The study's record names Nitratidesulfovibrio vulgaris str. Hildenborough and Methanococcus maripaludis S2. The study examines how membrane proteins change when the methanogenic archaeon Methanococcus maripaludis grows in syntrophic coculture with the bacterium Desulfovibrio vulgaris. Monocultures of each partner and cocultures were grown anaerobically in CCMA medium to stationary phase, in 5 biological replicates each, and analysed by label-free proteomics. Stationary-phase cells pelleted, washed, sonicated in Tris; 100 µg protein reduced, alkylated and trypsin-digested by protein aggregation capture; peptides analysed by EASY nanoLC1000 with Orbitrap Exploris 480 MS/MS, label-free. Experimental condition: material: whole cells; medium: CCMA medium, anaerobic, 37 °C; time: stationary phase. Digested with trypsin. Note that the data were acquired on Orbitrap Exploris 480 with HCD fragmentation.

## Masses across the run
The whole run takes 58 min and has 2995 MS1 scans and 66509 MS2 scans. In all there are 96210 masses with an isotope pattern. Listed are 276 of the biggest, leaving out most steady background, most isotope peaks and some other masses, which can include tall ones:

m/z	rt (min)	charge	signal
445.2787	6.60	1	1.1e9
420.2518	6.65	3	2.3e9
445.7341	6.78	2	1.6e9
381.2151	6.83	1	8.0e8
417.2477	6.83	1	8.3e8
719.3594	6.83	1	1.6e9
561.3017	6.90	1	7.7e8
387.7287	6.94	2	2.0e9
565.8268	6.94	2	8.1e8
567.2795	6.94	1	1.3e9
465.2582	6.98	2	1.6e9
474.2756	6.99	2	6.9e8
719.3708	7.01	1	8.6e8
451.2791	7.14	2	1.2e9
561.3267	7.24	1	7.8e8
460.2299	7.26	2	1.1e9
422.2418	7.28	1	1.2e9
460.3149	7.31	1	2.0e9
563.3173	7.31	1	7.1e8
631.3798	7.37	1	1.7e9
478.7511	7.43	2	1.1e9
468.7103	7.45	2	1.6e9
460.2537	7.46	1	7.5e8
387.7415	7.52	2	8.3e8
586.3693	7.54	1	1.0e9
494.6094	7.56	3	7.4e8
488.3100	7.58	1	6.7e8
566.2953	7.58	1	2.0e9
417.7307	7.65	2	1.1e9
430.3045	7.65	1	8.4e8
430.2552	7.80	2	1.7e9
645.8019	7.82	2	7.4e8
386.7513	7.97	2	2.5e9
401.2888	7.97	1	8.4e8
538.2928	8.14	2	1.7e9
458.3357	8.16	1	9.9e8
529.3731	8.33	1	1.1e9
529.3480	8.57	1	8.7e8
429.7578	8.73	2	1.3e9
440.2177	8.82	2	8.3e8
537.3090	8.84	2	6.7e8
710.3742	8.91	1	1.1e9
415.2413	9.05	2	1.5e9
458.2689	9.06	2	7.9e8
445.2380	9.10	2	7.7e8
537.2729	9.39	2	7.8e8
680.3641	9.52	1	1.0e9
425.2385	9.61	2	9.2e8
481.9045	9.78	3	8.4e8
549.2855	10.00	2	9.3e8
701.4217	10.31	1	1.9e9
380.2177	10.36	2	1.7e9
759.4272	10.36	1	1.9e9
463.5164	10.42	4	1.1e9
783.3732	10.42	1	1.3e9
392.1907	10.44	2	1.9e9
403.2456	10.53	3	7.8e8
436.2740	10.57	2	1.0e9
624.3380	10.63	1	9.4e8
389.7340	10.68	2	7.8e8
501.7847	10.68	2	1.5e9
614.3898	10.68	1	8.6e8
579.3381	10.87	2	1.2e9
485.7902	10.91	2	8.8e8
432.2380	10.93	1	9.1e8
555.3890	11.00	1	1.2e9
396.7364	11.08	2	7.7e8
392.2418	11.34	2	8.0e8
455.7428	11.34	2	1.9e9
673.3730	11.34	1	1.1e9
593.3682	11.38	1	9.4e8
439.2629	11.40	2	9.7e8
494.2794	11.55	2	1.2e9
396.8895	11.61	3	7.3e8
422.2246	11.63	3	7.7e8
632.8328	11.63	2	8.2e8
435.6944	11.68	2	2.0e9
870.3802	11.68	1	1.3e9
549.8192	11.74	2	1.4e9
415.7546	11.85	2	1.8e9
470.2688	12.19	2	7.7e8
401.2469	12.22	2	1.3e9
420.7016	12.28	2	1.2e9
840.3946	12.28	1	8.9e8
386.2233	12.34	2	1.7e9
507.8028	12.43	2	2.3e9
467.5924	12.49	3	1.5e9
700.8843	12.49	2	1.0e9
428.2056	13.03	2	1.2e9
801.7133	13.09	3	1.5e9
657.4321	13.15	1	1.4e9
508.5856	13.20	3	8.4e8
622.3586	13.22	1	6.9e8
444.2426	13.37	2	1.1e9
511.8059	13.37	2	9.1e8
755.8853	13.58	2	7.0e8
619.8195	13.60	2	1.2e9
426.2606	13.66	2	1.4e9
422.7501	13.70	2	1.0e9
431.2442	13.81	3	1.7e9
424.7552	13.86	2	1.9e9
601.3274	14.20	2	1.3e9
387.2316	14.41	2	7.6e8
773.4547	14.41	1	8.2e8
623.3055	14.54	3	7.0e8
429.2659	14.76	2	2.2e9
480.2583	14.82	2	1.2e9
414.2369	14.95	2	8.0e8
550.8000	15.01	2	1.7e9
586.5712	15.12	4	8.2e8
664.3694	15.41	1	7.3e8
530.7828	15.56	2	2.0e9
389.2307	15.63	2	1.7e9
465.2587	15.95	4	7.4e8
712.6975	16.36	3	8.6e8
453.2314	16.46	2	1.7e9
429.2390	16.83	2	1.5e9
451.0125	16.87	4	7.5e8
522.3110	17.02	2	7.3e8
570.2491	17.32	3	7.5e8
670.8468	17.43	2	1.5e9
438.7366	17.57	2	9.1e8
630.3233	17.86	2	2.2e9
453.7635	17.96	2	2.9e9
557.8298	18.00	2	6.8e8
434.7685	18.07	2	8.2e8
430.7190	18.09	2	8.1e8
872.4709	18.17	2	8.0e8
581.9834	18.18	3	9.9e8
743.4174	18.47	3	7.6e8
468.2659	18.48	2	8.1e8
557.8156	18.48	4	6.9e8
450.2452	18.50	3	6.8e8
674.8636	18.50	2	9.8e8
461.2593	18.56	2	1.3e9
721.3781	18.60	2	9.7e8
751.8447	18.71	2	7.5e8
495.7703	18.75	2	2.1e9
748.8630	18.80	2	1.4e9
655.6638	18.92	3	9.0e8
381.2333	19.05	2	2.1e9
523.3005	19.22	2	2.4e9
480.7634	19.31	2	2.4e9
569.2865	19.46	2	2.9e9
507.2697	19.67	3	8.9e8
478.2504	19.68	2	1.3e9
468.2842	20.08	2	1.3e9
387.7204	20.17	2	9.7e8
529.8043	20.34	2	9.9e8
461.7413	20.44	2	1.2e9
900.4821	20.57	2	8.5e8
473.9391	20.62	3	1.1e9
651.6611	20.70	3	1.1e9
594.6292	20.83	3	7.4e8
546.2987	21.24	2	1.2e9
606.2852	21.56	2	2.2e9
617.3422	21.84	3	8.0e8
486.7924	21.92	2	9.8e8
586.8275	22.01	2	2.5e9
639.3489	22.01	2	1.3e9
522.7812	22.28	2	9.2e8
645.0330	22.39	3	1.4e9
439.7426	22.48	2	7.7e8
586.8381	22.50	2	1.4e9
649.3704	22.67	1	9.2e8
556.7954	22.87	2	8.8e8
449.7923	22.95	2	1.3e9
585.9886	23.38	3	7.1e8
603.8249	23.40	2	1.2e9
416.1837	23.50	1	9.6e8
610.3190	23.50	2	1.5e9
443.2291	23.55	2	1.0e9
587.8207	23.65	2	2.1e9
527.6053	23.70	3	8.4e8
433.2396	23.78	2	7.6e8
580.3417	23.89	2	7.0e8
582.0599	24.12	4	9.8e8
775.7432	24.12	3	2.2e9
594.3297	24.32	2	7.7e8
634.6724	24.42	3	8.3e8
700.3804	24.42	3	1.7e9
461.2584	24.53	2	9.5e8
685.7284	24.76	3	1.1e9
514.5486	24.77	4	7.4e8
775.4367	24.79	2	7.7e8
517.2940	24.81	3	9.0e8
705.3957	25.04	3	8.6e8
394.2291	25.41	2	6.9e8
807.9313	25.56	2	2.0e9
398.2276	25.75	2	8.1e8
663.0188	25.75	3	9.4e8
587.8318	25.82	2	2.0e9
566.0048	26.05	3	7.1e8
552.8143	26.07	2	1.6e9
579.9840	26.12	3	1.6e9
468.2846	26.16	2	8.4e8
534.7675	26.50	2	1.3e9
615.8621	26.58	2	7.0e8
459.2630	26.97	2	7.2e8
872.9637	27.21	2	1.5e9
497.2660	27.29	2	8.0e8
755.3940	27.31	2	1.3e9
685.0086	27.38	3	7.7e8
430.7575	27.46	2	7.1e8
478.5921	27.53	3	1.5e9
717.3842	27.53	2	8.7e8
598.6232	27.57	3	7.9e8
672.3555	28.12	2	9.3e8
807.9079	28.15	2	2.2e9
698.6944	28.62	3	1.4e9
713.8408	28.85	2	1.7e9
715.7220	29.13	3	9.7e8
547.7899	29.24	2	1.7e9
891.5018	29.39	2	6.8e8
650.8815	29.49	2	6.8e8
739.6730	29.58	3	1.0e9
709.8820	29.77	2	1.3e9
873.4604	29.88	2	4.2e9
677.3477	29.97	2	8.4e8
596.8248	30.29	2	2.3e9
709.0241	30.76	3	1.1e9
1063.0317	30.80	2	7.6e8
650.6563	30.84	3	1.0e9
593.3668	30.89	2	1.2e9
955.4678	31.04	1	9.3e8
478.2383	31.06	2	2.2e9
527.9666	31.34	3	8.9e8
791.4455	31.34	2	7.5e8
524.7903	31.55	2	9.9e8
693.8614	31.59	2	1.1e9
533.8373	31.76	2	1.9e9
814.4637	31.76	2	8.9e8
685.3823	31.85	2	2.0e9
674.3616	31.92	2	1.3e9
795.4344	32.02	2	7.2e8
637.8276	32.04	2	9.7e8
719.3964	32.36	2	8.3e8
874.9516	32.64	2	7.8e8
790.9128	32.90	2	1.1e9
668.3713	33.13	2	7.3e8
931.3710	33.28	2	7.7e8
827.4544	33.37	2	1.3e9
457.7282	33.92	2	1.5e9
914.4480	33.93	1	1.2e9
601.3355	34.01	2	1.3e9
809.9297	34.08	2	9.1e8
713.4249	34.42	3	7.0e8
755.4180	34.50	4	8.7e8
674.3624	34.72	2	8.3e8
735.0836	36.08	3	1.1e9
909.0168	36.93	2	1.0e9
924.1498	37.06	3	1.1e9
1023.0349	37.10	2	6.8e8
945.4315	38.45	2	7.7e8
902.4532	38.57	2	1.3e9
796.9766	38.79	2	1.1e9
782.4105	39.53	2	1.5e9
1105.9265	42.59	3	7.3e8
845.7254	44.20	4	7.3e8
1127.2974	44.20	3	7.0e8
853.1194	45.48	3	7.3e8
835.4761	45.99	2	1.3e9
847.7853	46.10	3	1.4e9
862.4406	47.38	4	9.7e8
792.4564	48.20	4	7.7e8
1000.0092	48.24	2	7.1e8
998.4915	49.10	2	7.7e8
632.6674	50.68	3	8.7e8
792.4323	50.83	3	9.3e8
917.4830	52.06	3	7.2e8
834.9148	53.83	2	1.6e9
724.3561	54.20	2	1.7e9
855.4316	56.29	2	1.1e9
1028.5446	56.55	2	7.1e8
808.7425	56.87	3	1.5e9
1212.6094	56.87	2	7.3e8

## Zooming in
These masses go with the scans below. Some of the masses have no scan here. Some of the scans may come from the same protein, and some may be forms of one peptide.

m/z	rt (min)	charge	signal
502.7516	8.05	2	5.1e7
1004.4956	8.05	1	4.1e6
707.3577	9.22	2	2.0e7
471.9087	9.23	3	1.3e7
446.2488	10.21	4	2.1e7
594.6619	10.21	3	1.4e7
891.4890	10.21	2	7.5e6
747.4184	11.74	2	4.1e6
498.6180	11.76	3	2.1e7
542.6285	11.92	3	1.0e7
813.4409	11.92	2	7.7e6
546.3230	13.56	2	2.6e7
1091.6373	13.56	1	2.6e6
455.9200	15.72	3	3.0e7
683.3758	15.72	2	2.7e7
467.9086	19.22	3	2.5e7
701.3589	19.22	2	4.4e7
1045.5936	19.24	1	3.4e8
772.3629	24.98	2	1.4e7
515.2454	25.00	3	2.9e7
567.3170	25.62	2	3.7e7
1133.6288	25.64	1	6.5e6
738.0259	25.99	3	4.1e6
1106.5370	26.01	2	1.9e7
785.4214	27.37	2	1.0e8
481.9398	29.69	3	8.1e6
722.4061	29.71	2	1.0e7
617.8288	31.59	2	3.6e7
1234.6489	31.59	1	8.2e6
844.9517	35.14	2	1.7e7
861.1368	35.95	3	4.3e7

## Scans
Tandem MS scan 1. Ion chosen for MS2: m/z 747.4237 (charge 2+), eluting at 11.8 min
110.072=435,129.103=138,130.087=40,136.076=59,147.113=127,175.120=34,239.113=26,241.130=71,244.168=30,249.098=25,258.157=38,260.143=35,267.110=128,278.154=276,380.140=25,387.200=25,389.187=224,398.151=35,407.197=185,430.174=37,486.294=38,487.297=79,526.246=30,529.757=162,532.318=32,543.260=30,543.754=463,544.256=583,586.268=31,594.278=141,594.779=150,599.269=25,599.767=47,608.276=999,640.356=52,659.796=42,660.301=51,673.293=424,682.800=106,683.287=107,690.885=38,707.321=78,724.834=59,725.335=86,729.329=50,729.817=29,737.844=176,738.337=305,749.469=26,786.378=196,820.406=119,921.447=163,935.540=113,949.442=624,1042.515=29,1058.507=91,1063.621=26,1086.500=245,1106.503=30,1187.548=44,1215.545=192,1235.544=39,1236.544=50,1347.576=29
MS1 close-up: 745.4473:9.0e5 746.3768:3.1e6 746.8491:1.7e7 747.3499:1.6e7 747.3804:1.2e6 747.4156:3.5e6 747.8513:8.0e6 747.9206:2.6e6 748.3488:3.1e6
Peptide matches:
1. LTTDKGEYIAVRK (prob. 90%)
What each peak is: 147.113 is y1+, 749.469 is y6+, 935.540 is y8+, 1063.621 is y9+, 532.318 is y9++, 640.356 is y11++, 690.885 is y12++, 129.103 is y1-H2O+, 130.087 is y1-NH3+, 136.076 is imm Y
Likely also present: TREGNDLYHEMK (2+), giving 258.157 is b2+, 278.154 is y2+, 387.200 is b3+, 407.197 is y3+, 544.256 is y4+, 673.293 is b6+, 707.321 is y5+, 786.378 is b7+, 820.406 is y6+, 949.442 is b8+, 1086.500 is b9+, 1106.503 is y9+, 1215.545 is b10+, 1235.544 is y10+

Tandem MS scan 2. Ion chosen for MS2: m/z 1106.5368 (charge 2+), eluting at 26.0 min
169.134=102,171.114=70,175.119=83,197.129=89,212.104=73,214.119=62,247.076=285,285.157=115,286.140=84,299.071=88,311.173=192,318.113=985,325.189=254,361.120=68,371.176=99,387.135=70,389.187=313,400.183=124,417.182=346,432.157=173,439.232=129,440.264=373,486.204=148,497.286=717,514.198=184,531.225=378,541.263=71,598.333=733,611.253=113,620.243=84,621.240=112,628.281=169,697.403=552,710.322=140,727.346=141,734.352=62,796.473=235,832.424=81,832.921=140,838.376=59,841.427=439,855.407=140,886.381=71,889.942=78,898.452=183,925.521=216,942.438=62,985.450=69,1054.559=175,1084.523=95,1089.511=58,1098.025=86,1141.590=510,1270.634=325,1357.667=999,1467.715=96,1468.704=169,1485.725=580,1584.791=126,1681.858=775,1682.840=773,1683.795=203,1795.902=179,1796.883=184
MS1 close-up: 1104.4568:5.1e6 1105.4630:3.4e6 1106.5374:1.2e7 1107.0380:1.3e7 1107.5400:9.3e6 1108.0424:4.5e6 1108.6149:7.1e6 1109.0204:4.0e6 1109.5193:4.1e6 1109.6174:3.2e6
Peptide matches:
1. MDAVNPVQSESEEVVTGPPAR (prob. 99%)
What each peak is: 175.119 is y1+, 440.264 is y4+, 497.286 is y5+, 598.333 is y6+, 697.403 is y7+, 796.473 is y8+, 925.521 is y9+, 1054.559 is y10+, 1141.590 is y11+, 1270.634 is y12+, 1357.667 is y13+, 1485.725 is y14+, 1584.791 is y15+, 1681.858 is y16+, 841.427 is y16++, 1795.902 is y17+, 898.452 is y17++, 247.076 is b2+, 318.113 is b3+, 417.182 is b4+, 531.225 is b5+, 628.281 is b6+, 727.346 is b7+, 855.407 is b8+, 942.438 is b9+, 1467.715 is y14-H2O+, 1468.704 is y14-NH3+, 832.424 is y16-H2O++, 832.921 is y16-NH3++, 889.942 is y17-NH3++, 514.198 is b5-NH3+, 611.253 is b6-NH3+, 710.322 is b7-NH3+, 838.376 is b8-NH3+, 389.187 is a4+, 1098.025 is precursor-NH3++, 169.134 is internal PV-CO, 171.114 is internal AV, 197.129 is internal PV, 212.104 is internal NP, 214.119 is internal VN, 285.157 is internal AVN, 286.140 is internal DAV, 311.173 is internal VNP, 325.189 is internal PVQ, 400.183 is internal DAVN, 439.232 is internal NPVQ, 541.263 is internal PVQSE

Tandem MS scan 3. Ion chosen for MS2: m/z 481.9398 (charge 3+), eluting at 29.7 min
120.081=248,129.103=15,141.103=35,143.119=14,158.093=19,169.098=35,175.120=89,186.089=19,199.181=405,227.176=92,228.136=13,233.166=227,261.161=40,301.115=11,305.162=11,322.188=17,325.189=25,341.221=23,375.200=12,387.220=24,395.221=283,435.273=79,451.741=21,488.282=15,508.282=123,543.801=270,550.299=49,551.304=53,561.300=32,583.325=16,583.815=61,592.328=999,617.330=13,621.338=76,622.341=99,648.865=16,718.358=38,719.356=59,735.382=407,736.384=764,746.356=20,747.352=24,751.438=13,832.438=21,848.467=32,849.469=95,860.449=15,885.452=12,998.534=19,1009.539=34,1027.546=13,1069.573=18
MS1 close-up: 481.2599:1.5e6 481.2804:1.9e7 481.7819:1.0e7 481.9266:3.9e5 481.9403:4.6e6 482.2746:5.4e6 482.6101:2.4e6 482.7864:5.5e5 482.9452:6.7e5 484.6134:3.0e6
Peptide matches:
1. FLPALERELAER (prob. 99%)
What each peak is: 175.120 is y1+, 375.200 is y3+, 488.282 is y4+, 617.330 is y5+, 387.220 is y6++, 451.741 is y7++, 508.282 is y8++, 543.801 is y9++, 592.328 is y10++, 395.221 is y10+++, 648.865 is y11++, 261.161 is b2+, 158.093 is y1-NH3+, 885.452 is y7-NH3+, 998.534 is y8-NH3+, 1069.573 is y9-NH3+, 583.325 is y10-H2O++, 583.815 is y10-NH3++, 233.166 is a2+, 141.103 is internal PA-CO, 169.098 is internal PA, 120.081 is imm F
Likely also present: LINADLFR (2+), giving 227.176 is b2+, 322.188 is y2+, 341.221 is b3+, 435.273 is y3+, 550.299 is y4+, 621.338 is y5+, 735.382 is y6+, 848.467 is y7+

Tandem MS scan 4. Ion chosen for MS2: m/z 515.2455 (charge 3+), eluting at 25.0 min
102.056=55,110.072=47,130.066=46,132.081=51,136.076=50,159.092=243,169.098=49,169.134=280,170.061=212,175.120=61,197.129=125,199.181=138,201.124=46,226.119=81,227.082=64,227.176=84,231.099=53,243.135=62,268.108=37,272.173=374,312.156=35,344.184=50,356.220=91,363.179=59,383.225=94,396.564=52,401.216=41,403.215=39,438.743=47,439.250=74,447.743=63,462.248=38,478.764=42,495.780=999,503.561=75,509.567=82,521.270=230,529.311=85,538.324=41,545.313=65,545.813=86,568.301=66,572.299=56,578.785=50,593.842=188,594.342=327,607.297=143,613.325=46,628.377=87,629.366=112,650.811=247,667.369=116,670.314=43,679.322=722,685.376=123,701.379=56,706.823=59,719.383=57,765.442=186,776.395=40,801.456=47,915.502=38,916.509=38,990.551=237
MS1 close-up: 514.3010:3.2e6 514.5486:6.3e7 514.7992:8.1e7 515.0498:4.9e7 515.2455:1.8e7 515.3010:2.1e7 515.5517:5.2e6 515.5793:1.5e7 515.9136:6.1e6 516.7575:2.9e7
Peptide matches:
1. WGSGDFTYARPMR (prob. 99%)
What each peak is: 175.120 is y1+, 403.215 is y3+, 521.270 is y8++, 578.785 is y9++, 607.297 is y10++, 650.811 is y11++, 679.322 is y12++, 613.325 is y5-NH3+, 776.395 is y6-NH3+, 670.314 is y12-H2O++, 509.567 is precursor-NH3+++, 136.076 is imm Y, 159.092 is imm W
Likely also present: LLEVTEIAPVPQHVKEPR (4+), giving 227.176 is b2+, 272.173 is y2+, 356.220 is b3+, 401.216 is y3+, 529.311 is y4+, 628.377 is y5+, 685.376 is b6+, 765.442 is y6+, 990.551 is y8+

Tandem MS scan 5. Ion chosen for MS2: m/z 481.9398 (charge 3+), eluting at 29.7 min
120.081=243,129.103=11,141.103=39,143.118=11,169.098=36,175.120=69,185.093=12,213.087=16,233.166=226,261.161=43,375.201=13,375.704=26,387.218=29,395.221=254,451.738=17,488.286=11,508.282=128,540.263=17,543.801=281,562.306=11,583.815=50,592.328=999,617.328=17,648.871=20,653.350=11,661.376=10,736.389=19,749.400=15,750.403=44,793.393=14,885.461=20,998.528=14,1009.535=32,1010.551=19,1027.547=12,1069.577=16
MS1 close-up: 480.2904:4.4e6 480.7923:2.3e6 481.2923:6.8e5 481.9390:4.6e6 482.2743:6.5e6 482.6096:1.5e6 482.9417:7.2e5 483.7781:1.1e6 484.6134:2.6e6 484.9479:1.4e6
Same precursor as scan 3 and at about the same time. Recurring here: that scan's y5+, y6++, y7++, y8++, y9++, y10++, y10+++ and y11++.
Peptide matches:
1. FLPALERELAER (prob. 99%)
What each peak is: 175.120 is y1+, 375.201 is y3+, 488.286 is y4+, 617.328 is y5+, 387.218 is y6++, 451.738 is y7++, 508.282 is y8++, 543.801 is y9++, 592.328 is y10++, 395.221 is y10+++, 648.871 is y11++, 261.161 is b2+, 998.528 is y8-NH3+, 1069.577 is y9-NH3+, 583.815 is y10-NH3++, 233.166 is a2+, 141.103 is internal PA-CO, 169.098 is internal PA, 120.081 is imm F

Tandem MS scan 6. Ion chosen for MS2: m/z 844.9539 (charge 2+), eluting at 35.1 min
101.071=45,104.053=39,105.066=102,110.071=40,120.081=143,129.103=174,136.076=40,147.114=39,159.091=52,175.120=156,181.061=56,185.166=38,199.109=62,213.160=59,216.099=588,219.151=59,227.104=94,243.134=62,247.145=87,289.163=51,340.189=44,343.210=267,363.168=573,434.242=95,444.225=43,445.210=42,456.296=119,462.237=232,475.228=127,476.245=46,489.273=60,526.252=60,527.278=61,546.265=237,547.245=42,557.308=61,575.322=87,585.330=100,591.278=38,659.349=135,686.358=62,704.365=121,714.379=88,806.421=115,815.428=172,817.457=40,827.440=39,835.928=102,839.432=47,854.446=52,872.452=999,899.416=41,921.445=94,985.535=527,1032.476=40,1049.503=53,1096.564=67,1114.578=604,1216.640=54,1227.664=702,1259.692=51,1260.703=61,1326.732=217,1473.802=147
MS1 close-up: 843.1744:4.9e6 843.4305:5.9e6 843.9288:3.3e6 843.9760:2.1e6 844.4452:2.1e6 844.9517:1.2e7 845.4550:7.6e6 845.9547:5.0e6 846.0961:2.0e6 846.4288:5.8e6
Peptide matches:
1. SQFVLEIGTEELPAR (prob. 99%)
What each peak is: 175.120 is y1+, 343.210 is y3+, 456.296 is y4+, 714.379 is y6+, 815.428 is y7+, 872.452 is y8+, 985.535 is y9+, 1114.578 is y10+, 1227.664 is y11+, 1326.732 is y12+, 1473.802 is y13+, 216.099 is b2+, 363.168 is b3+, 462.237 is b4+, 575.322 is b5+, 704.365 is b6+, 817.457 is b7+, 854.446 is y8-H2O+, 1096.564 is y10-H2O+, 444.225 is b4-H2O+, 445.210 is b4-NH3+, 557.308 is b5-H2O+, 686.358 is b6-H2O+, 434.242 is a4+, 185.166 is internal VL-CO, 213.160 is internal VL, 219.151 is internal FV-CO, 243.134 is internal LE, 247.145 is internal FV, 340.189 is internal ELP, 489.273 is internal FVLE, 101.071 is imm Q, 120.081 is imm F

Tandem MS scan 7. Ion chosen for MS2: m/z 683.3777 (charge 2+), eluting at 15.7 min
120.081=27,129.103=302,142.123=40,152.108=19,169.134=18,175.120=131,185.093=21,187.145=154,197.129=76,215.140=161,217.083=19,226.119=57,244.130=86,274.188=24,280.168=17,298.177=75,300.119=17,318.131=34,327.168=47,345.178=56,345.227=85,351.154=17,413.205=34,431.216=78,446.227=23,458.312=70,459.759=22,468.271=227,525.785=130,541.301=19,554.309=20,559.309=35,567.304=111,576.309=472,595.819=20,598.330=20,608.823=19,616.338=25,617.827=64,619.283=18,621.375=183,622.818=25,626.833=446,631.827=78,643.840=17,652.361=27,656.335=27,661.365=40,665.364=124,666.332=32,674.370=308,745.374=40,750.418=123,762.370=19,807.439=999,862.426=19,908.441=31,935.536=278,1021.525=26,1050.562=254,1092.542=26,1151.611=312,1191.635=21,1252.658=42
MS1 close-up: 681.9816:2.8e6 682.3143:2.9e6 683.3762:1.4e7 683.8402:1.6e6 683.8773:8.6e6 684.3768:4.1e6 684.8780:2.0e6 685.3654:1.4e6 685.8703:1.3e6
Against scan 1, this peptide measures about 128.09 Da lighter. Moved by the same mass, divided by the ion's charge: that scan's y6+ to 621.375 (y5+ here), y8+ to 807.439 (y7+ here), y9+ to 935.536 (y8+ here), y9++ to 468.271 (y8++ here), y11++ to 576.309 (y10++ here).
Peptide matches:
1. LTTDKGEYIAVR (prob. 99%)
What each peak is: 175.120 is y1+, 274.188 is y2+, 345.227 is y3+, 458.312 is y4+, 621.375 is y5+, 750.418 is y6+, 807.439 is y7+, 935.536 is y8+, 468.271 is y8++, 1050.562 is y9+, 525.785 is y9++, 1151.611 is y10+, 576.309 is y10++, 1252.658 is y11+, 626.833 is y11++, 215.140 is b2+, 431.216 is b4+, 559.309 is b5+, 616.338 is b6+, 745.374 is b7+, 908.441 is b8+, 1021.525 is b9+, 1191.635 is b11+, 459.759 is y8-NH3++, 567.304 is y10-H2O++, 617.827 is y11-H2O++, 197.129 is b2-H2O+, 298.177 is b3-H2O+, 413.205 is b4-H2O+, 541.301 is b5-H2O+, 187.145 is a2+, 674.370 is precursor-H2O++, 217.083 is internal TD, 244.130 is internal DK, 300.119 is internal TTD-H2O, 318.131 is internal TTD, 327.168 is internal TDK-H2O, 345.178 is internal TDK, 446.227 is internal TTDK

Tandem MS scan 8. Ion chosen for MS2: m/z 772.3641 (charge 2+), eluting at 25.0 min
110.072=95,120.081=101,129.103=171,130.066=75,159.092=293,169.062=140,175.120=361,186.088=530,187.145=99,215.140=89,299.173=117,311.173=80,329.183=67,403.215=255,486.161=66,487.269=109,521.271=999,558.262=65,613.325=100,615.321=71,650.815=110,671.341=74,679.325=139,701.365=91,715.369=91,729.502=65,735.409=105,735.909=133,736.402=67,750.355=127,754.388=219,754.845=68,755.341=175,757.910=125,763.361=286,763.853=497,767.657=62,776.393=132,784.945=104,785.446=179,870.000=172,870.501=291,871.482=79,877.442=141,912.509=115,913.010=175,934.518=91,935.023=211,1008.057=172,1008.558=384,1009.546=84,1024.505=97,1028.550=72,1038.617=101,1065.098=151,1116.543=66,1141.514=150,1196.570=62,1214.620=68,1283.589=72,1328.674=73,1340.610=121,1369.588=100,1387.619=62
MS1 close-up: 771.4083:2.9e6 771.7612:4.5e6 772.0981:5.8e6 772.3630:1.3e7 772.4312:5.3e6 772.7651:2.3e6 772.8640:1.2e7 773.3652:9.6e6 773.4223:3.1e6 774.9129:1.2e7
The same neutral mass as scan 4, at another charge and at about the same time. Recurring here: scan 4's y1+, y3+, y8++, y11++ and y12++.
Peptide matches:
1. WGSGDFTYARPMR (prob. 90%)
What each peak is: 175.120 is y1+, 403.215 is y3+, 521.271 is y8++, 650.815 is y11++, 679.325 is y12++, 1141.514 is b10+, 1369.588 is b12+, 613.325 is y5-NH3+, 776.393 is y6-NH3+, 877.442 is y7-NH3+, 1024.505 is y8-NH3+, 1196.570 is y10-NH3+, 1283.589 is y11-NH3+, 1340.610 is y12-NH3+, 763.361 is precursor-H2O++, 763.853 is precursor-NH3++, 120.081 is imm F, 159.092 is imm W

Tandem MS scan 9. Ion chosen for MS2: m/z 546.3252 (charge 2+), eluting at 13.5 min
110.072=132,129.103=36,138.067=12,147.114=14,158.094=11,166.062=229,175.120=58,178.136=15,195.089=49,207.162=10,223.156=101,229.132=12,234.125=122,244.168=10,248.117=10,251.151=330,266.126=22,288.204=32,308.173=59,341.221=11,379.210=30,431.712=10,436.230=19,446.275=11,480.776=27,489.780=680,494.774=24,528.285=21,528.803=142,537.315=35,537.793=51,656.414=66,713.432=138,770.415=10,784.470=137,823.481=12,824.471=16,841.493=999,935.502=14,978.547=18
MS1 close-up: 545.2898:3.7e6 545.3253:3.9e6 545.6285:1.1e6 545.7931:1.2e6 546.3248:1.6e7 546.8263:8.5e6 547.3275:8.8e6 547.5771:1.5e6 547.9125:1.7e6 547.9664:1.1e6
Peptide matches:
1. IHGAGPLTVAR (prob. 99%)
What each peak is: 175.120 is y1+, 446.275 is y4+, 656.414 is y6+, 713.432 is y7+, 784.470 is y8+, 841.493 is y9+, 978.547 is y10+, 489.780 is y10++, 251.151 is b2+, 308.173 is b3+, 379.210 is b4+, 436.230 is b5+, 158.094 is y1-NH3+, 229.132 is y2-NH3+, 823.481 is y9-H2O+, 824.471 is y9-NH3+, 480.776 is y10-H2O++, 223.156 is a2+, 537.315 is precursor-H2O++, 195.089 is internal HG, 266.126 is internal HGA, 110.072 is imm H

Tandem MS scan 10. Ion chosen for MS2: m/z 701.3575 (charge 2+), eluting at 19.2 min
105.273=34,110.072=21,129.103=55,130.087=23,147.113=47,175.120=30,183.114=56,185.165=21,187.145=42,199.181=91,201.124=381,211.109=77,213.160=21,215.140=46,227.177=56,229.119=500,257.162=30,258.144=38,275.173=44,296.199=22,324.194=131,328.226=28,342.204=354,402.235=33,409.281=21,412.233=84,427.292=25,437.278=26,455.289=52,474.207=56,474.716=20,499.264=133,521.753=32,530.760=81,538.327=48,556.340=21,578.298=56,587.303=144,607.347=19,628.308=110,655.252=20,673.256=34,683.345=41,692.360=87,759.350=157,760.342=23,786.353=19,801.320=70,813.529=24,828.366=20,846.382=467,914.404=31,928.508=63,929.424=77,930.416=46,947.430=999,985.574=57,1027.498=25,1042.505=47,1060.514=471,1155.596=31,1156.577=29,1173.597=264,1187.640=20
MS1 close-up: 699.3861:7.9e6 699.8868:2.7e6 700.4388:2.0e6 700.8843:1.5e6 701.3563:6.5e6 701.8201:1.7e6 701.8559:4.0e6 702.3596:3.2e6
Peptide matches:
1. EVLLTSMESHQK (prob. 99%)
What each peak is: 147.113 is y1+, 275.173 is y2+, 412.233 is y3+, 499.264 is y4+, 628.308 is y5+, 759.350 is y6+, 846.382 is y7+, 947.430 is y8+, 1060.514 is y9+, 530.760 is y9++, 1173.597 is y10+, 587.303 is y10++, 229.119 is b2+, 342.204 is b3+, 455.289 is b4+, 556.340 is b5+, 129.103 is y1-H2O+, 130.087 is y1-NH3+, 257.162 is y2-H2O+, 258.144 is y2-NH3+, 828.366 is y7-H2O+, 929.424 is y8-H2O+, 1042.505 is y9-H2O+, 521.753 is y9-H2O++, 1155.596 is y10-H2O+, 1156.577 is y10-NH3+, 578.298 is y10-H2O++, 211.109 is b2-H2O+, 324.194 is b3-H2O+, 437.278 is b4-H2O+, 538.327 is b5-H2O+, 201.124 is a2+, 427.292 is a4+, 692.360 is precursor-H2O++, 185.165 is internal VL-CO, 187.145 is internal LT-CO, 199.181 is internal LL-CO, 213.160 is internal VL, 215.140 is internal LT, 227.177 is internal LL, 328.226 is internal LLT, 110.072 is imm H

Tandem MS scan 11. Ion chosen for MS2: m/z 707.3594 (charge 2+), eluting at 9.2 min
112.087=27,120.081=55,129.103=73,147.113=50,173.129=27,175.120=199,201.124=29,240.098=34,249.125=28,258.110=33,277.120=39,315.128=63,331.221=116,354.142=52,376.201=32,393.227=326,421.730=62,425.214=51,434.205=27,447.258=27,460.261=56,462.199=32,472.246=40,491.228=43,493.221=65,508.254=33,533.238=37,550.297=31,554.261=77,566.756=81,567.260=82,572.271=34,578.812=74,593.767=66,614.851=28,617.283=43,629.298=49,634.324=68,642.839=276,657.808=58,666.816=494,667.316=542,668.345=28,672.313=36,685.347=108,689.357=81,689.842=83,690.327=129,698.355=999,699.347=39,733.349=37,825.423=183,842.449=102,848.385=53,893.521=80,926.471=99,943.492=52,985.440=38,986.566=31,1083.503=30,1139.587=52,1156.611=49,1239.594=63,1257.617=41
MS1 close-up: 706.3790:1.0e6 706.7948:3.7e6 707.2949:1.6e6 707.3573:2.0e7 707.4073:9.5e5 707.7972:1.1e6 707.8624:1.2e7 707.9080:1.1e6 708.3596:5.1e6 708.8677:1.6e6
Peptide matches:
1. EQGGVTPVGEERR (prob. 99%)
What each peak is: 175.120 is y1+, 331.221 is y2+, 460.261 is y3+, 842.449 is y7+, 421.730 is y7++, 943.492 is y8+, 472.246 is y8++, 550.297 is y10++, 1156.611 is y11+, 578.812 is y11++, 642.839 is y12++, 258.110 is b2+, 315.128 is b3+, 572.271 is b6+, 825.423 is b9+, 1083.503 is b11+, 1239.594 is b12+, 629.298 is y5-NH3+, 926.471 is y8-NH3+, 1139.587 is y11-NH3+, 634.324 is y12-NH3++, 240.098 is b2-H2O+, 354.142 is b4-H2O+, 554.261 is b6-H2O+, 698.355 is precursor-H2O++, 173.129 is internal VT-CO, 201.124 is internal VT, 112.087 is imm R-NH3

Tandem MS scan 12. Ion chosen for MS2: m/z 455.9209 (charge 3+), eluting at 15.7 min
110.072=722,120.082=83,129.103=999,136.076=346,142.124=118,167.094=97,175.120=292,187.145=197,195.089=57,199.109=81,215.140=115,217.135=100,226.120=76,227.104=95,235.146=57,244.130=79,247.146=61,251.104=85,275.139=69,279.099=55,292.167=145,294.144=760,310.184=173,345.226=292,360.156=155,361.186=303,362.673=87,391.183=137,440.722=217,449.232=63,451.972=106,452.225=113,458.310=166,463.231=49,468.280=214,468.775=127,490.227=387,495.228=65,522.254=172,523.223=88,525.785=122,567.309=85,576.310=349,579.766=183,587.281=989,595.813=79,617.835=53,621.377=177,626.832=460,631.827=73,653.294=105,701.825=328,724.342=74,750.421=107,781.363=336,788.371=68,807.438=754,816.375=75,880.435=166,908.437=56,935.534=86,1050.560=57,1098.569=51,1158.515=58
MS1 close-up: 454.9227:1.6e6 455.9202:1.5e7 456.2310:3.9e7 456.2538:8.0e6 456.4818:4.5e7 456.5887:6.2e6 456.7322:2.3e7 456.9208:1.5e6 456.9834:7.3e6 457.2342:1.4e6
Same neutral mass as scan 7, in a different charge state and at about the same time. Recurring here: that scan's y5+, y6+, y7+, y8+, y9+, y9++, y10++ and y11++.
Peptide matches:
1. LTTDKGEYIAVR (prob. 99%)
What each peak is: 175.120 is y1+, 345.226 is y3+, 458.310 is y4+, 621.377 is y5+, 750.421 is y6+, 807.438 is y7+, 935.534 is y8+, 1050.560 is y9+, 525.785 is y9++, 576.310 is y10++, 626.832 is y11++, 215.140 is b2+, 908.437 is b8+, 567.309 is y10-H2O++, 617.835 is y11-H2O++, 187.145 is a2+, 136.076 is imm Y
Likely also present: KYKPFDYVGHPEADR (4+), giving 292.167 is b2+, 361.186 is y3+, 490.227 is y4+, 587.281 is y5+, 724.342 is y6+, 781.363 is y7+, 880.435 is y8+, 1098.569 is b9+, 1158.515 is y10+

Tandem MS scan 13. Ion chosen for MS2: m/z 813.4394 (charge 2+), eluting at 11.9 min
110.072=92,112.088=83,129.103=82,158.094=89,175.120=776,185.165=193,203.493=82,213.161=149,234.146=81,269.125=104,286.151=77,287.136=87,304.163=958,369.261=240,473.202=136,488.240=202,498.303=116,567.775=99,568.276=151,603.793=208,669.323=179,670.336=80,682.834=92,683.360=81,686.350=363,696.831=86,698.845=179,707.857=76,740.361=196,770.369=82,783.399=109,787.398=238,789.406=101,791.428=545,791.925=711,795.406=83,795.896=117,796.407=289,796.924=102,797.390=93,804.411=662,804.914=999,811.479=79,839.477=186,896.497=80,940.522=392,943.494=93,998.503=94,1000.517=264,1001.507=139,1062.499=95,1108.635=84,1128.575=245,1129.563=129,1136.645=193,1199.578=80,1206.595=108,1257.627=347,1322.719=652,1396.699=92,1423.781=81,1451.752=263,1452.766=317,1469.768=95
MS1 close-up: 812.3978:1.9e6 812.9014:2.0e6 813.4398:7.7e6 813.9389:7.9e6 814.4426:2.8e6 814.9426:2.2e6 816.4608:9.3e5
Peptide matches:
1. VIREQGGVTPVGEER (prob. 99%)
What each peak is: 175.120 is y1+, 304.163 is y2+, 686.350 is y6+, 787.398 is y7+, 943.494 is y9+, 1000.517 is y10+, 1128.575 is y11+, 1257.627 is y12+, 213.161 is b2+, 369.261 is b3+, 498.303 is b4+, 839.477 is b8+, 940.522 is b9+, 1136.645 is b11+, 1322.719 is b13+, 1451.752 is b14+, 158.094 is y1-NH3+, 286.151 is y2-H2O+, 287.136 is y2-NH3+, 473.202 is y4-NH3+, 669.323 is y6-NH3+, 770.369 is y7-NH3+, 1396.699 is y13-NH3+, 698.845 is y13-NH3++, 185.165 is a2+, 811.479 is a8+, 804.914 is precursor-NH3++, 112.088 is imm R-NH3, 1452.766 is b14+ M+1

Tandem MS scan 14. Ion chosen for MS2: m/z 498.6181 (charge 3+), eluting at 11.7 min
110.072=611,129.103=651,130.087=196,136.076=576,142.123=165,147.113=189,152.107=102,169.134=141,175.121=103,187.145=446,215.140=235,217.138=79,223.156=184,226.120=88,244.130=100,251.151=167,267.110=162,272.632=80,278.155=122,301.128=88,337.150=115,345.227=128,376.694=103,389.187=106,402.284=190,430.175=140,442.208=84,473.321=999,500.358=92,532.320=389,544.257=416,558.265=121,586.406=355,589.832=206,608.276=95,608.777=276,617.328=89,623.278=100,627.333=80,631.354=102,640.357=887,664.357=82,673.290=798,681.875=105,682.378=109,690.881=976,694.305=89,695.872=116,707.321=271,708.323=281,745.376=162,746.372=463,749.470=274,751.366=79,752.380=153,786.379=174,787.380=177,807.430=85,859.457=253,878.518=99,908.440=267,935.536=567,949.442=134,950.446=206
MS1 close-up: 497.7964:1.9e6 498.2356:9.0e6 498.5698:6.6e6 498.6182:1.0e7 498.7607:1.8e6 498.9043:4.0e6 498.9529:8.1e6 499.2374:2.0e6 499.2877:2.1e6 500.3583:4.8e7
The same neutral mass as scan 1, in a different charge state and at about the same time. Recurring here: that scan's y1+, y6+, y8+, y9++, y11++ and y12++.
Peptide matches:
1. LTTDKGEYIAVRK (prob. 99%)
What each peak is: 147.113 is y1+, 402.284 is y3+, 473.321 is y4+, 586.406 is y5+, 749.470 is y6+, 878.518 is y7+, 935.536 is y8+, 532.320 is y9++, 589.832 is y10++, 640.357 is y11++, 690.881 is y12++, 215.140 is b2+, 745.376 is b7+, 908.440 is b8+, 129.103 is y1-H2O+, 130.087 is y1-NH3+, 631.354 is y11-H2O++, 681.875 is y12-H2O++, 187.145 is a2+, 244.130 is internal DK, 136.076 is imm Y, 682.378 is y12-H2O++ M+1
Likely also present: TREGNDLYHEMK (3+), giving 278.155 is y2+, 544.257 is y4+, 558.265 is b5+, 673.290 is b6+, 707.321 is y5+, 786.379 is b7+, 949.442 is b8+

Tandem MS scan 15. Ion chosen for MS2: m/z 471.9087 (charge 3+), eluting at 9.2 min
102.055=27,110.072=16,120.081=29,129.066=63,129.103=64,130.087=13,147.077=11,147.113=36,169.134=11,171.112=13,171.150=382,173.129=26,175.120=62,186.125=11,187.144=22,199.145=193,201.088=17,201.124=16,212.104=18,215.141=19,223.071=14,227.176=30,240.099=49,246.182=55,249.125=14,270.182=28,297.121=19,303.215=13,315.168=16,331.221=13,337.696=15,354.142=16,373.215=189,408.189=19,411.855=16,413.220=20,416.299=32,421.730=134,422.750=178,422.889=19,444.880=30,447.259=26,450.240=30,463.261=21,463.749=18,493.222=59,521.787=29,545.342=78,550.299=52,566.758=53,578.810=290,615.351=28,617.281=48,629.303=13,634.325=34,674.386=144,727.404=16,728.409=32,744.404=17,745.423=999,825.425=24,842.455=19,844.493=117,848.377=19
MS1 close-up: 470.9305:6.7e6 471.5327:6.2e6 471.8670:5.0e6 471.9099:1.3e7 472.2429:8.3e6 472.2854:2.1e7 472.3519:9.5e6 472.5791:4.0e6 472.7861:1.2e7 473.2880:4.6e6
Same neutral mass as scan 11, at another charge and at about the same time. Recurring here: scan 11's y1+, y2+, y7+, y7++, y10++ and y11++.
Peptide matches:
1. EQGGVTPVGEERR (prob. 99%)
What each peak is: 175.120 is y1+, 331.221 is y2+, 842.455 is y7+, 421.730 is y7++, 521.787 is y9++, 550.299 is y10++, 578.810 is y11++, 629.303 is y5-NH3+, 413.220 is y7-NH3++, 634.325 is y12-NH3++, 240.099 is b2-H2O+, 297.121 is b3-H2O+, 354.142 is b4-H2O+, 102.055 is a1+
Likely also present: VVAEEIKR (2+), giving 199.145 is b2+, 270.182 is b3+, 303.215 is y2+, 416.299 is y3+, 545.342 is y4+, 674.386 is y5+, 745.423 is y6+, 844.493 is y7+

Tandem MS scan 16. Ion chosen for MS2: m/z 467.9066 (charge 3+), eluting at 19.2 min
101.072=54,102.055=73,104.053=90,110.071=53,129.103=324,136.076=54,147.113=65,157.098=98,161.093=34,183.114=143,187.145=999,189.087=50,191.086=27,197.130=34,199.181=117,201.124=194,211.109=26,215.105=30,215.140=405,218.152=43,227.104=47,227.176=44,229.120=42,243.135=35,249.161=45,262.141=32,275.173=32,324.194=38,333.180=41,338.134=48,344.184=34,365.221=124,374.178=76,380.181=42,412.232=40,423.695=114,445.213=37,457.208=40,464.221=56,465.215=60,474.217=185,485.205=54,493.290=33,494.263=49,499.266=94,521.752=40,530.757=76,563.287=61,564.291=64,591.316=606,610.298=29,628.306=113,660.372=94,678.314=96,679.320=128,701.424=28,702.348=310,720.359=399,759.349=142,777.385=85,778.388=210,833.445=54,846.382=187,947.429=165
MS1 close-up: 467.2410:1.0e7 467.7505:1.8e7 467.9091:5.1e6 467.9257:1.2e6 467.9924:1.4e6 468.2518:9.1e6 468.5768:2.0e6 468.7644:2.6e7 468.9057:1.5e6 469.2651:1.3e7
Same neutral mass as scan 10, at another charge and at about the same time. Recurring here: that scan's y2+, y3+, y4+, y5+, y6+, y7+, y8+ and y9++.
Peptide matches:
1. EVLLTSMESHQK (prob. 99%)
What each peak is: 147.113 is y1+, 275.173 is y2+, 412.232 is y3+, 499.266 is y4+, 628.306 is y5+, 759.349 is y6+, 380.181 is y6++, 846.382 is y7+, 423.695 is y7++, 947.429 is y8+, 474.217 is y8++, 530.757 is y9++, 229.120 is b2+, 129.103 is y1-H2O+, 610.298 is y5-H2O+, 465.215 is y8-H2O++, 521.752 is y9-H2O++, 211.109 is b2-H2O+, 324.194 is b3-H2O+, 102.055 is a1+, 201.124 is a2+, 101.072 is imm Q, 104.053 is imm M, 110.071 is imm H
Likely also present: TLEPEFAK (2+), giving 215.140 is b2+, 218.152 is y2+, 344.184 is b3+, 365.221 is y3+, 494.263 is y4+, 591.316 is y5+, 720.359 is y6+, 833.445 is y7+

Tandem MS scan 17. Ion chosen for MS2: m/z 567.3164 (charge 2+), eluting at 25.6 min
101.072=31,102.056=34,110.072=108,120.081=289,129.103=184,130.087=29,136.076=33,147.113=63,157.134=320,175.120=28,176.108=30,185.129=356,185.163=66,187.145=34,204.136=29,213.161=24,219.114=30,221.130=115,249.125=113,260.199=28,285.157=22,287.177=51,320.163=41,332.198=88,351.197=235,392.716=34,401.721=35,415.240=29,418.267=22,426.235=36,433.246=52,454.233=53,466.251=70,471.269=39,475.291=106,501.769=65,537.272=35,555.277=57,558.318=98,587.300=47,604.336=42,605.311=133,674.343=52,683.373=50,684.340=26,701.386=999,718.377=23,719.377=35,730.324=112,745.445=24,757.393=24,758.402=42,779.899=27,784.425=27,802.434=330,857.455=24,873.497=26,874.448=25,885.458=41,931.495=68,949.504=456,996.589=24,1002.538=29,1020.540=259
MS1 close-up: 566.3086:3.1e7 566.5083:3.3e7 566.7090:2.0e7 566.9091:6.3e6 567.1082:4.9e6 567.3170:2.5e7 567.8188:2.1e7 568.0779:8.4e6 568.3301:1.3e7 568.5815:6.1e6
Peptide matches:
1. IAFTPEGGLTK (prob. 98%)
What each peak is: 147.113 is y1+, 418.267 is y4+, 475.291 is y5+, 604.336 is y6+, 701.386 is y7+, 351.197 is y7++, 802.434 is y8+, 401.721 is y8++, 949.504 is y9+, 1020.540 is y10+, 185.129 is b2+, 332.198 is b3+, 433.246 is b4+, 129.103 is y1-H2O+, 130.087 is y1-NH3+, 683.373 is y7-H2O+, 784.425 is y8-H2O+, 392.716 is y8-H2O++, 931.495 is y9-H2O+, 466.251 is y9-H2O++, 1002.538 is y10-H2O+, 501.769 is y10-H2O++, 415.240 is b4-H2O+, 157.134 is a2+, 219.114 is internal AF, 221.130 is internal FT-CO, 249.125 is internal FT, 320.163 is internal AFT, 454.233 is internal PEGGL, 555.277 is internal PEGGLT, 102.056 is imm E, 120.081 is imm F

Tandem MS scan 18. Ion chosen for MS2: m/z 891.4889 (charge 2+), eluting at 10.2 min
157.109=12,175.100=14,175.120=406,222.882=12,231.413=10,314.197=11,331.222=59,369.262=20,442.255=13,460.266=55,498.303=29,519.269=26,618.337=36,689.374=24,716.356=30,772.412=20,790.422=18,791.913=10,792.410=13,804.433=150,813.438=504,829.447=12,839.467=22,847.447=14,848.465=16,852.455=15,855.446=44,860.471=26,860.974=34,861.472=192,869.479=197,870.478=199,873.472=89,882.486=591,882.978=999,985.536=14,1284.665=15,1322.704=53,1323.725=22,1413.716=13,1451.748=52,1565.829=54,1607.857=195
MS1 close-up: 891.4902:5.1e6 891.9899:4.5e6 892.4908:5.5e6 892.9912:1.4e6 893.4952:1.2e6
Compared with scan 13, this peptide measures about 156.10 Da heavier. The peaks in common include scan 13's b3+, b4+, b8+, b13+, b14+ and y1+. Moved by the same mass: that scan's y2+ to 460.266 (y3+ here), y11+ to 1284.665 (y12+ here), y12+ to 1413.716 (y13+ here).
Peptide matches:
1. VIREQGGVTPVGEERR (prob. 90%)
What each peak is: 175.120 is y1+, 331.222 is y2+, 460.266 is y3+, 1284.665 is y12+, 1413.716 is y13+, 369.262 is b3+, 498.303 is b4+, 839.467 is b8+, 1322.704 is b13+, 1451.748 is b14+, 1607.857 is b15+, 804.433 is b15++, 157.109 is y1-H2O+, 314.197 is y2-NH3+, 442.255 is y3-H2O+, 882.486 is precursor-H2O++, 882.978 is precursor-NH3++

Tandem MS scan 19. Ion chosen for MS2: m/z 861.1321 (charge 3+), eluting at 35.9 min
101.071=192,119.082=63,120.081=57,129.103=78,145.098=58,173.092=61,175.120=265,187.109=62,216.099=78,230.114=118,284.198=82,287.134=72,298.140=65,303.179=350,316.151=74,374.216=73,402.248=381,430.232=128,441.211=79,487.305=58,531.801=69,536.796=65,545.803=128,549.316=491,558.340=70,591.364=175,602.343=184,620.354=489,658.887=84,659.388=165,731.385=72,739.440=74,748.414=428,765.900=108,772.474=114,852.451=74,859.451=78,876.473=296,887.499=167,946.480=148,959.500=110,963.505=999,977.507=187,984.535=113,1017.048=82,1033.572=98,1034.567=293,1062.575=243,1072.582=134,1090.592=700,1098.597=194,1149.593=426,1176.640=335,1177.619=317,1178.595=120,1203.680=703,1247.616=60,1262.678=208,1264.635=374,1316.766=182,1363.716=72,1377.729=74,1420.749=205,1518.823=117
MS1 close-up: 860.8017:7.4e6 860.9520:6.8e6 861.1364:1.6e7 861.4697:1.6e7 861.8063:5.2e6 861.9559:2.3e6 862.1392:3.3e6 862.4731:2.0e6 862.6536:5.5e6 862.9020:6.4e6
Peptide matches:
1. GIIVAHPDSSLLLSDVSQQAFVQR selected as M+1 (prob. 90%)
What each peak is: 175.120 is y1+, 303.179 is y2+, 402.248 is y3+, 549.316 is y4+, 620.354 is y5+, 748.414 is y6+, 876.473 is y7+, 963.505 is y8+, 1062.575 is y9+, 1264.635 is y11+, 1377.729 is y12+, 284.198 is b3+, 591.364 is b6+, 977.507 is b10+, 1090.592 is b11+, 545.803 is b11++, 1203.680 is b12+, 602.343 is b12++, 1316.766 is b13+, 658.887 is b13++, 1518.823 is b15+, 731.385 is y6-NH3+, 859.451 is y7-NH3+, 946.480 is y8-NH3+, 1247.616 is y11-NH3+, 959.500 is b10-H2O+, 1072.582 is b11-H2O+, 536.796 is b11-H2O++, 187.109 is internal VS, 216.099 is internal SQ, 298.140 is internal LSD-H2O, 316.151 is internal LSD, 101.071 is imm Q, 120.081 is imm F, 659.388 is b13++ M+1

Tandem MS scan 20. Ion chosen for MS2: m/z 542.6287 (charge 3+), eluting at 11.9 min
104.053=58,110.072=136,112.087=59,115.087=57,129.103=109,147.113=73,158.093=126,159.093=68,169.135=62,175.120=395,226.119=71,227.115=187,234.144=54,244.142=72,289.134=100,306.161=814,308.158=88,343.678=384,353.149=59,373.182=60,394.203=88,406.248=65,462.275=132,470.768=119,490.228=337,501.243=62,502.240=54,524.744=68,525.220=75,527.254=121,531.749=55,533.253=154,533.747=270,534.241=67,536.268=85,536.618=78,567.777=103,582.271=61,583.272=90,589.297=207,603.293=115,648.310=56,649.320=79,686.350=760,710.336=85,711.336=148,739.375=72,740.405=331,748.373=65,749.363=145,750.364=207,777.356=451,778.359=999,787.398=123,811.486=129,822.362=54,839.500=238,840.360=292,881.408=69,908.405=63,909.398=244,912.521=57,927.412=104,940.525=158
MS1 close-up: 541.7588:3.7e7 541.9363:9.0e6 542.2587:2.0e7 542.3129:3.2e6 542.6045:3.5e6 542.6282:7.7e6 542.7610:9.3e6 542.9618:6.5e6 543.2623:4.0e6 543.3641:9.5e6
The same neutral mass as scan 13, at another charge and at about the same time. Shared peaks include that scan's b9+, y1+, y6+ and y7+.
Peptide matches:
1. VIREQGGVTPVGEER (prob. 90%)
What each peak is: 175.120 is y1+, 490.228 is y4+, 589.297 is y5+, 686.350 is y6+, 343.678 is y6++, 787.398 is y7+, 394.203 is y7++, 740.405 is b7+, 940.525 is b9+, 470.768 is b9++, 158.093 is y1-NH3+, 112.087 is imm R-NH3

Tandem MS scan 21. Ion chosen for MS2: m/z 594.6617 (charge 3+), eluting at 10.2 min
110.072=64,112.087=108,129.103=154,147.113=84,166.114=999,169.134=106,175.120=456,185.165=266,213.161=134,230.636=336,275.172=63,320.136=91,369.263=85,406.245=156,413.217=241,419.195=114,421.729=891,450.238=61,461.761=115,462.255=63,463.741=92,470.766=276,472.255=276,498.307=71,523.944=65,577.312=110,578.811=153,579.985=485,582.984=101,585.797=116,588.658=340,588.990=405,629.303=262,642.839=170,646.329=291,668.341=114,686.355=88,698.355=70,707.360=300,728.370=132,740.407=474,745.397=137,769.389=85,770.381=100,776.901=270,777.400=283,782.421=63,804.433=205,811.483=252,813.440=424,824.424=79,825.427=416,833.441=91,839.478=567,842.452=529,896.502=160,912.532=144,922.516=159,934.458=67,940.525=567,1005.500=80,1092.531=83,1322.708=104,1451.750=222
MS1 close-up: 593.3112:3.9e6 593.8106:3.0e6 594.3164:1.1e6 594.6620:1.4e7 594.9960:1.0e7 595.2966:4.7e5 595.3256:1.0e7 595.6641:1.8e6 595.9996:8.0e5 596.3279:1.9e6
The same neutral mass as scan 18, in a different charge state and at about the same time. The peaks in common include that scan's b3+, b4+, b8+, b13+, b14+, b15++ and y1+.
Peptide matches:
1. VIREQGGVTPVGEERR (prob. 99%)
What each peak is: 175.120 is y1+, 166.114 is y2++, 230.636 is y3++, 646.329 is y5+, 745.397 is y6+, 842.452 is y7+, 421.729 is y7++, 472.255 is y8++, 578.811 is y11++, 642.839 is y12++, 707.360 is y13++, 523.944 is y14+++, 213.161 is b2+, 369.263 is b3+, 498.307 is b4+, 740.407 is b7+, 839.478 is b8+, 940.525 is b9+, 470.766 is b9++, 1322.708 is b13+, 1451.750 is b14+, 804.433 is b15++, 629.303 is y5-NH3+, 728.370 is y6-NH3+, 825.427 is y7-NH3+, 413.217 is y7-NH3++, 463.741 is y8-NH3++, 698.355 is y13-H2O++, 776.901 is y14-NH3++, 833.441 is y15-NH3++, 922.516 is b9-H2O+, 461.761 is b9-H2O++, 462.255 is b9-NH3++, 185.165 is a2+, 811.483 is a8+, 912.532 is a9+, 588.658 is precursor-H2O+++, 588.990 is precursor-NH3+++, 668.341 is internal PVGEER, 112.087 is imm R-NH3, 777.400 is y14-NH3++ M+1

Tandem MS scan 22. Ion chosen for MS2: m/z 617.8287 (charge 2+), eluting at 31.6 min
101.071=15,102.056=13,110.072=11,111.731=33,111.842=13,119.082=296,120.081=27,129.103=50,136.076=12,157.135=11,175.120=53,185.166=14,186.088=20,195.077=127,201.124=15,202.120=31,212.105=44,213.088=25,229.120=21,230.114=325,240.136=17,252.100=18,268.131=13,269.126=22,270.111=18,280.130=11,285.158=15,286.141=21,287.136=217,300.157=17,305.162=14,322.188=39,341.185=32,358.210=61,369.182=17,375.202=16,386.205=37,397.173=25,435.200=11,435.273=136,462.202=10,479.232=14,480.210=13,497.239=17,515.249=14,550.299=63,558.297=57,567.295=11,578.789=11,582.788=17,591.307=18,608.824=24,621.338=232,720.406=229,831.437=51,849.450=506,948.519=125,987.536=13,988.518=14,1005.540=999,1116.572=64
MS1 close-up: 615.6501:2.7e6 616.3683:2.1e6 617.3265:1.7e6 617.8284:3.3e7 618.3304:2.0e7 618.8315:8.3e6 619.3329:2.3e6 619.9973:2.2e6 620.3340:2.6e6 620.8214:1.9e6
Peptide matches:
1. TQGVEVADIFR (prob. 99%)
What each peak is: 175.120 is y1+, 322.188 is y2+, 435.273 is y3+, 550.299 is y4+, 621.338 is y5+, 720.406 is y6+, 849.450 is y7+, 948.519 is y8+, 1005.540 is y9+, 230.114 is b2+, 287.136 is b3+, 386.205 is b4+, 515.249 is b5+, 305.162 is y2-NH3+, 831.437 is y7-H2O+, 987.536 is y9-H2O+, 988.518 is y9-NH3+, 1116.572 is y10-NH3+, 558.297 is y10-H2O++, 212.105 is b2-H2O+, 213.088 is b2-NH3+, 269.126 is b3-H2O+, 270.111 is b3-NH3+, 369.182 is b4-NH3+, 497.239 is b5-H2O+, 202.120 is a2+, 358.210 is a4+, 608.824 is precursor-H2O++, 186.088 is internal QG, 201.124 is internal VE-CO, 229.120 is internal VE, 268.131 is internal GVE-H2O, 285.158 is internal QGV, 286.141 is internal GVE, 300.157 is internal EVA, 101.071 is imm Q, 102.056 is imm E, 120.081 is imm F

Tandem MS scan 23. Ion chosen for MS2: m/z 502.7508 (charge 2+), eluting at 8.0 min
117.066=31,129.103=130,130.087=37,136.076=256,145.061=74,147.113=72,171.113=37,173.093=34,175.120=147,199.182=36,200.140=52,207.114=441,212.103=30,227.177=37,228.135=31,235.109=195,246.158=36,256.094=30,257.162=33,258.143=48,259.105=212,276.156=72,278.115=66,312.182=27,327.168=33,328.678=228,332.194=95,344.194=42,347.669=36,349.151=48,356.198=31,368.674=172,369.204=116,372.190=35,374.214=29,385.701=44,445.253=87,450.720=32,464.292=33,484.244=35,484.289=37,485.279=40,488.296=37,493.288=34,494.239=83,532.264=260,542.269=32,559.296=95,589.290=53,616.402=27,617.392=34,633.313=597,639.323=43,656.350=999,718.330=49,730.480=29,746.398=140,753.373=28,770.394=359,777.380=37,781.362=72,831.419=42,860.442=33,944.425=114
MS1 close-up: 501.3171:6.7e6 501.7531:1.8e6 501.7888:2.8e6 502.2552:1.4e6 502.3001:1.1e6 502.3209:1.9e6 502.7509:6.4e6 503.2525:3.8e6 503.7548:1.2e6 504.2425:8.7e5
Peptide matches:
1. SGNITYGHR (prob. 98%)
What each peak is: 175.120 is y1+, 312.182 is y2+, 369.204 is y3+, 532.264 is y4+, 633.313 is y5+, 746.398 is y6+, 860.442 is y7+, 145.061 is b2+, 259.105 is b3+, 372.190 is b4+, 450.720 is y8-NH3++, 117.066 is a2+, 344.194 is a4+, 494.239 is precursor-NH3++, 136.076 is imm Y
Likely also present: AYNPNAQAR (2+), giving 235.109 is b2+, 246.158 is y2+, 349.151 is b3+, 374.214 is y3+, 445.253 is y4+, 559.296 is y5+, 656.350 is y6+, 770.394 is y7+

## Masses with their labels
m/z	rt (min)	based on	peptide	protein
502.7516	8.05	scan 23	SGNITYGHR	glyS
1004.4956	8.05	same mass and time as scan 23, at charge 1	SGNITYGHR	glyS
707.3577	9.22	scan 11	EQGGVTPVGEERR	glyS
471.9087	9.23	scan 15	EQGGVTPVGEERR	glyS
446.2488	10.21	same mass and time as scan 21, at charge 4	VIREQGGVTPVGEERR	glyS
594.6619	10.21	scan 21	VIREQGGVTPVGEERR	glyS
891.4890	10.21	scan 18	VIREQGGVTPVGEERR	glyS
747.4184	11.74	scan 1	LTTDKGEYIAVRK	glyS
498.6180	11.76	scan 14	LTTDKGEYIAVRK	glyS
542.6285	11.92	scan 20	VIREQGGVTPVGEER	glyS
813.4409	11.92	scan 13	VIREQGGVTPVGEER	glyS
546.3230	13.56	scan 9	IHGAGPLTVAR	glyS
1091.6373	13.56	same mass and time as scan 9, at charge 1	IHGAGPLTVAR	glyS
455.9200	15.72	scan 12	LTTDKGEYIAVR	glyS
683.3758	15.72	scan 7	LTTDKGEYIAVR	glyS
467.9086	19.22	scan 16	EVLLTSMESHQK	glyS
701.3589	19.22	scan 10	EVLLTSMESHQK	glyS
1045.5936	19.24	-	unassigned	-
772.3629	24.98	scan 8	WGSGDFTYARPMR	glyS
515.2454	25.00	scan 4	WGSGDFTYARPMR	glyS
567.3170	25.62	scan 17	IAFTPEGGLTK	glyS
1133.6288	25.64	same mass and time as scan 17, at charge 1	IAFTPEGGLTK	glyS
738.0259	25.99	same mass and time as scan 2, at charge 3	MDAVNPVQSESEEVVTGPPAR	glyS
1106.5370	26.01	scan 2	MDAVNPVQSESEEVVTGPPAR	glyS
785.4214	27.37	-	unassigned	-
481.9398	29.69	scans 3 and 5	FLPALERELAER	glyS
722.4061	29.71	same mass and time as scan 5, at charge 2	FLPALERELAER	glyS
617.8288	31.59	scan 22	TQGVEVADIFR	glyS
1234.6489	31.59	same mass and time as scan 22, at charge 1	TQGVEVADIFR	glyS
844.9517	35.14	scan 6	SQFVLEIGTEELPAR	glyS
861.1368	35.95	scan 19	GIIVAHPDSSLLLSDVSQQAFVQR selected as M+1	Methyl-accepting chemotaxis protein (Q72AX1)

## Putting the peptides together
- Scans 1, 2, 3, 4, 5, 6, 7, 8, 9, 10, 11, 12, 13, 14, 15, 16, 17, 18, 20, 21, 22 and 23: 14 peptides of Glycine--tRNA ligase beta subunit (glyS, Q72AU3, Nitratidesulfovibrio vulgaris). These scans cover residues 2-28, 56-87, 95-118, 148-160, 180-199, 206-221 and 273-284 of its 696 residues.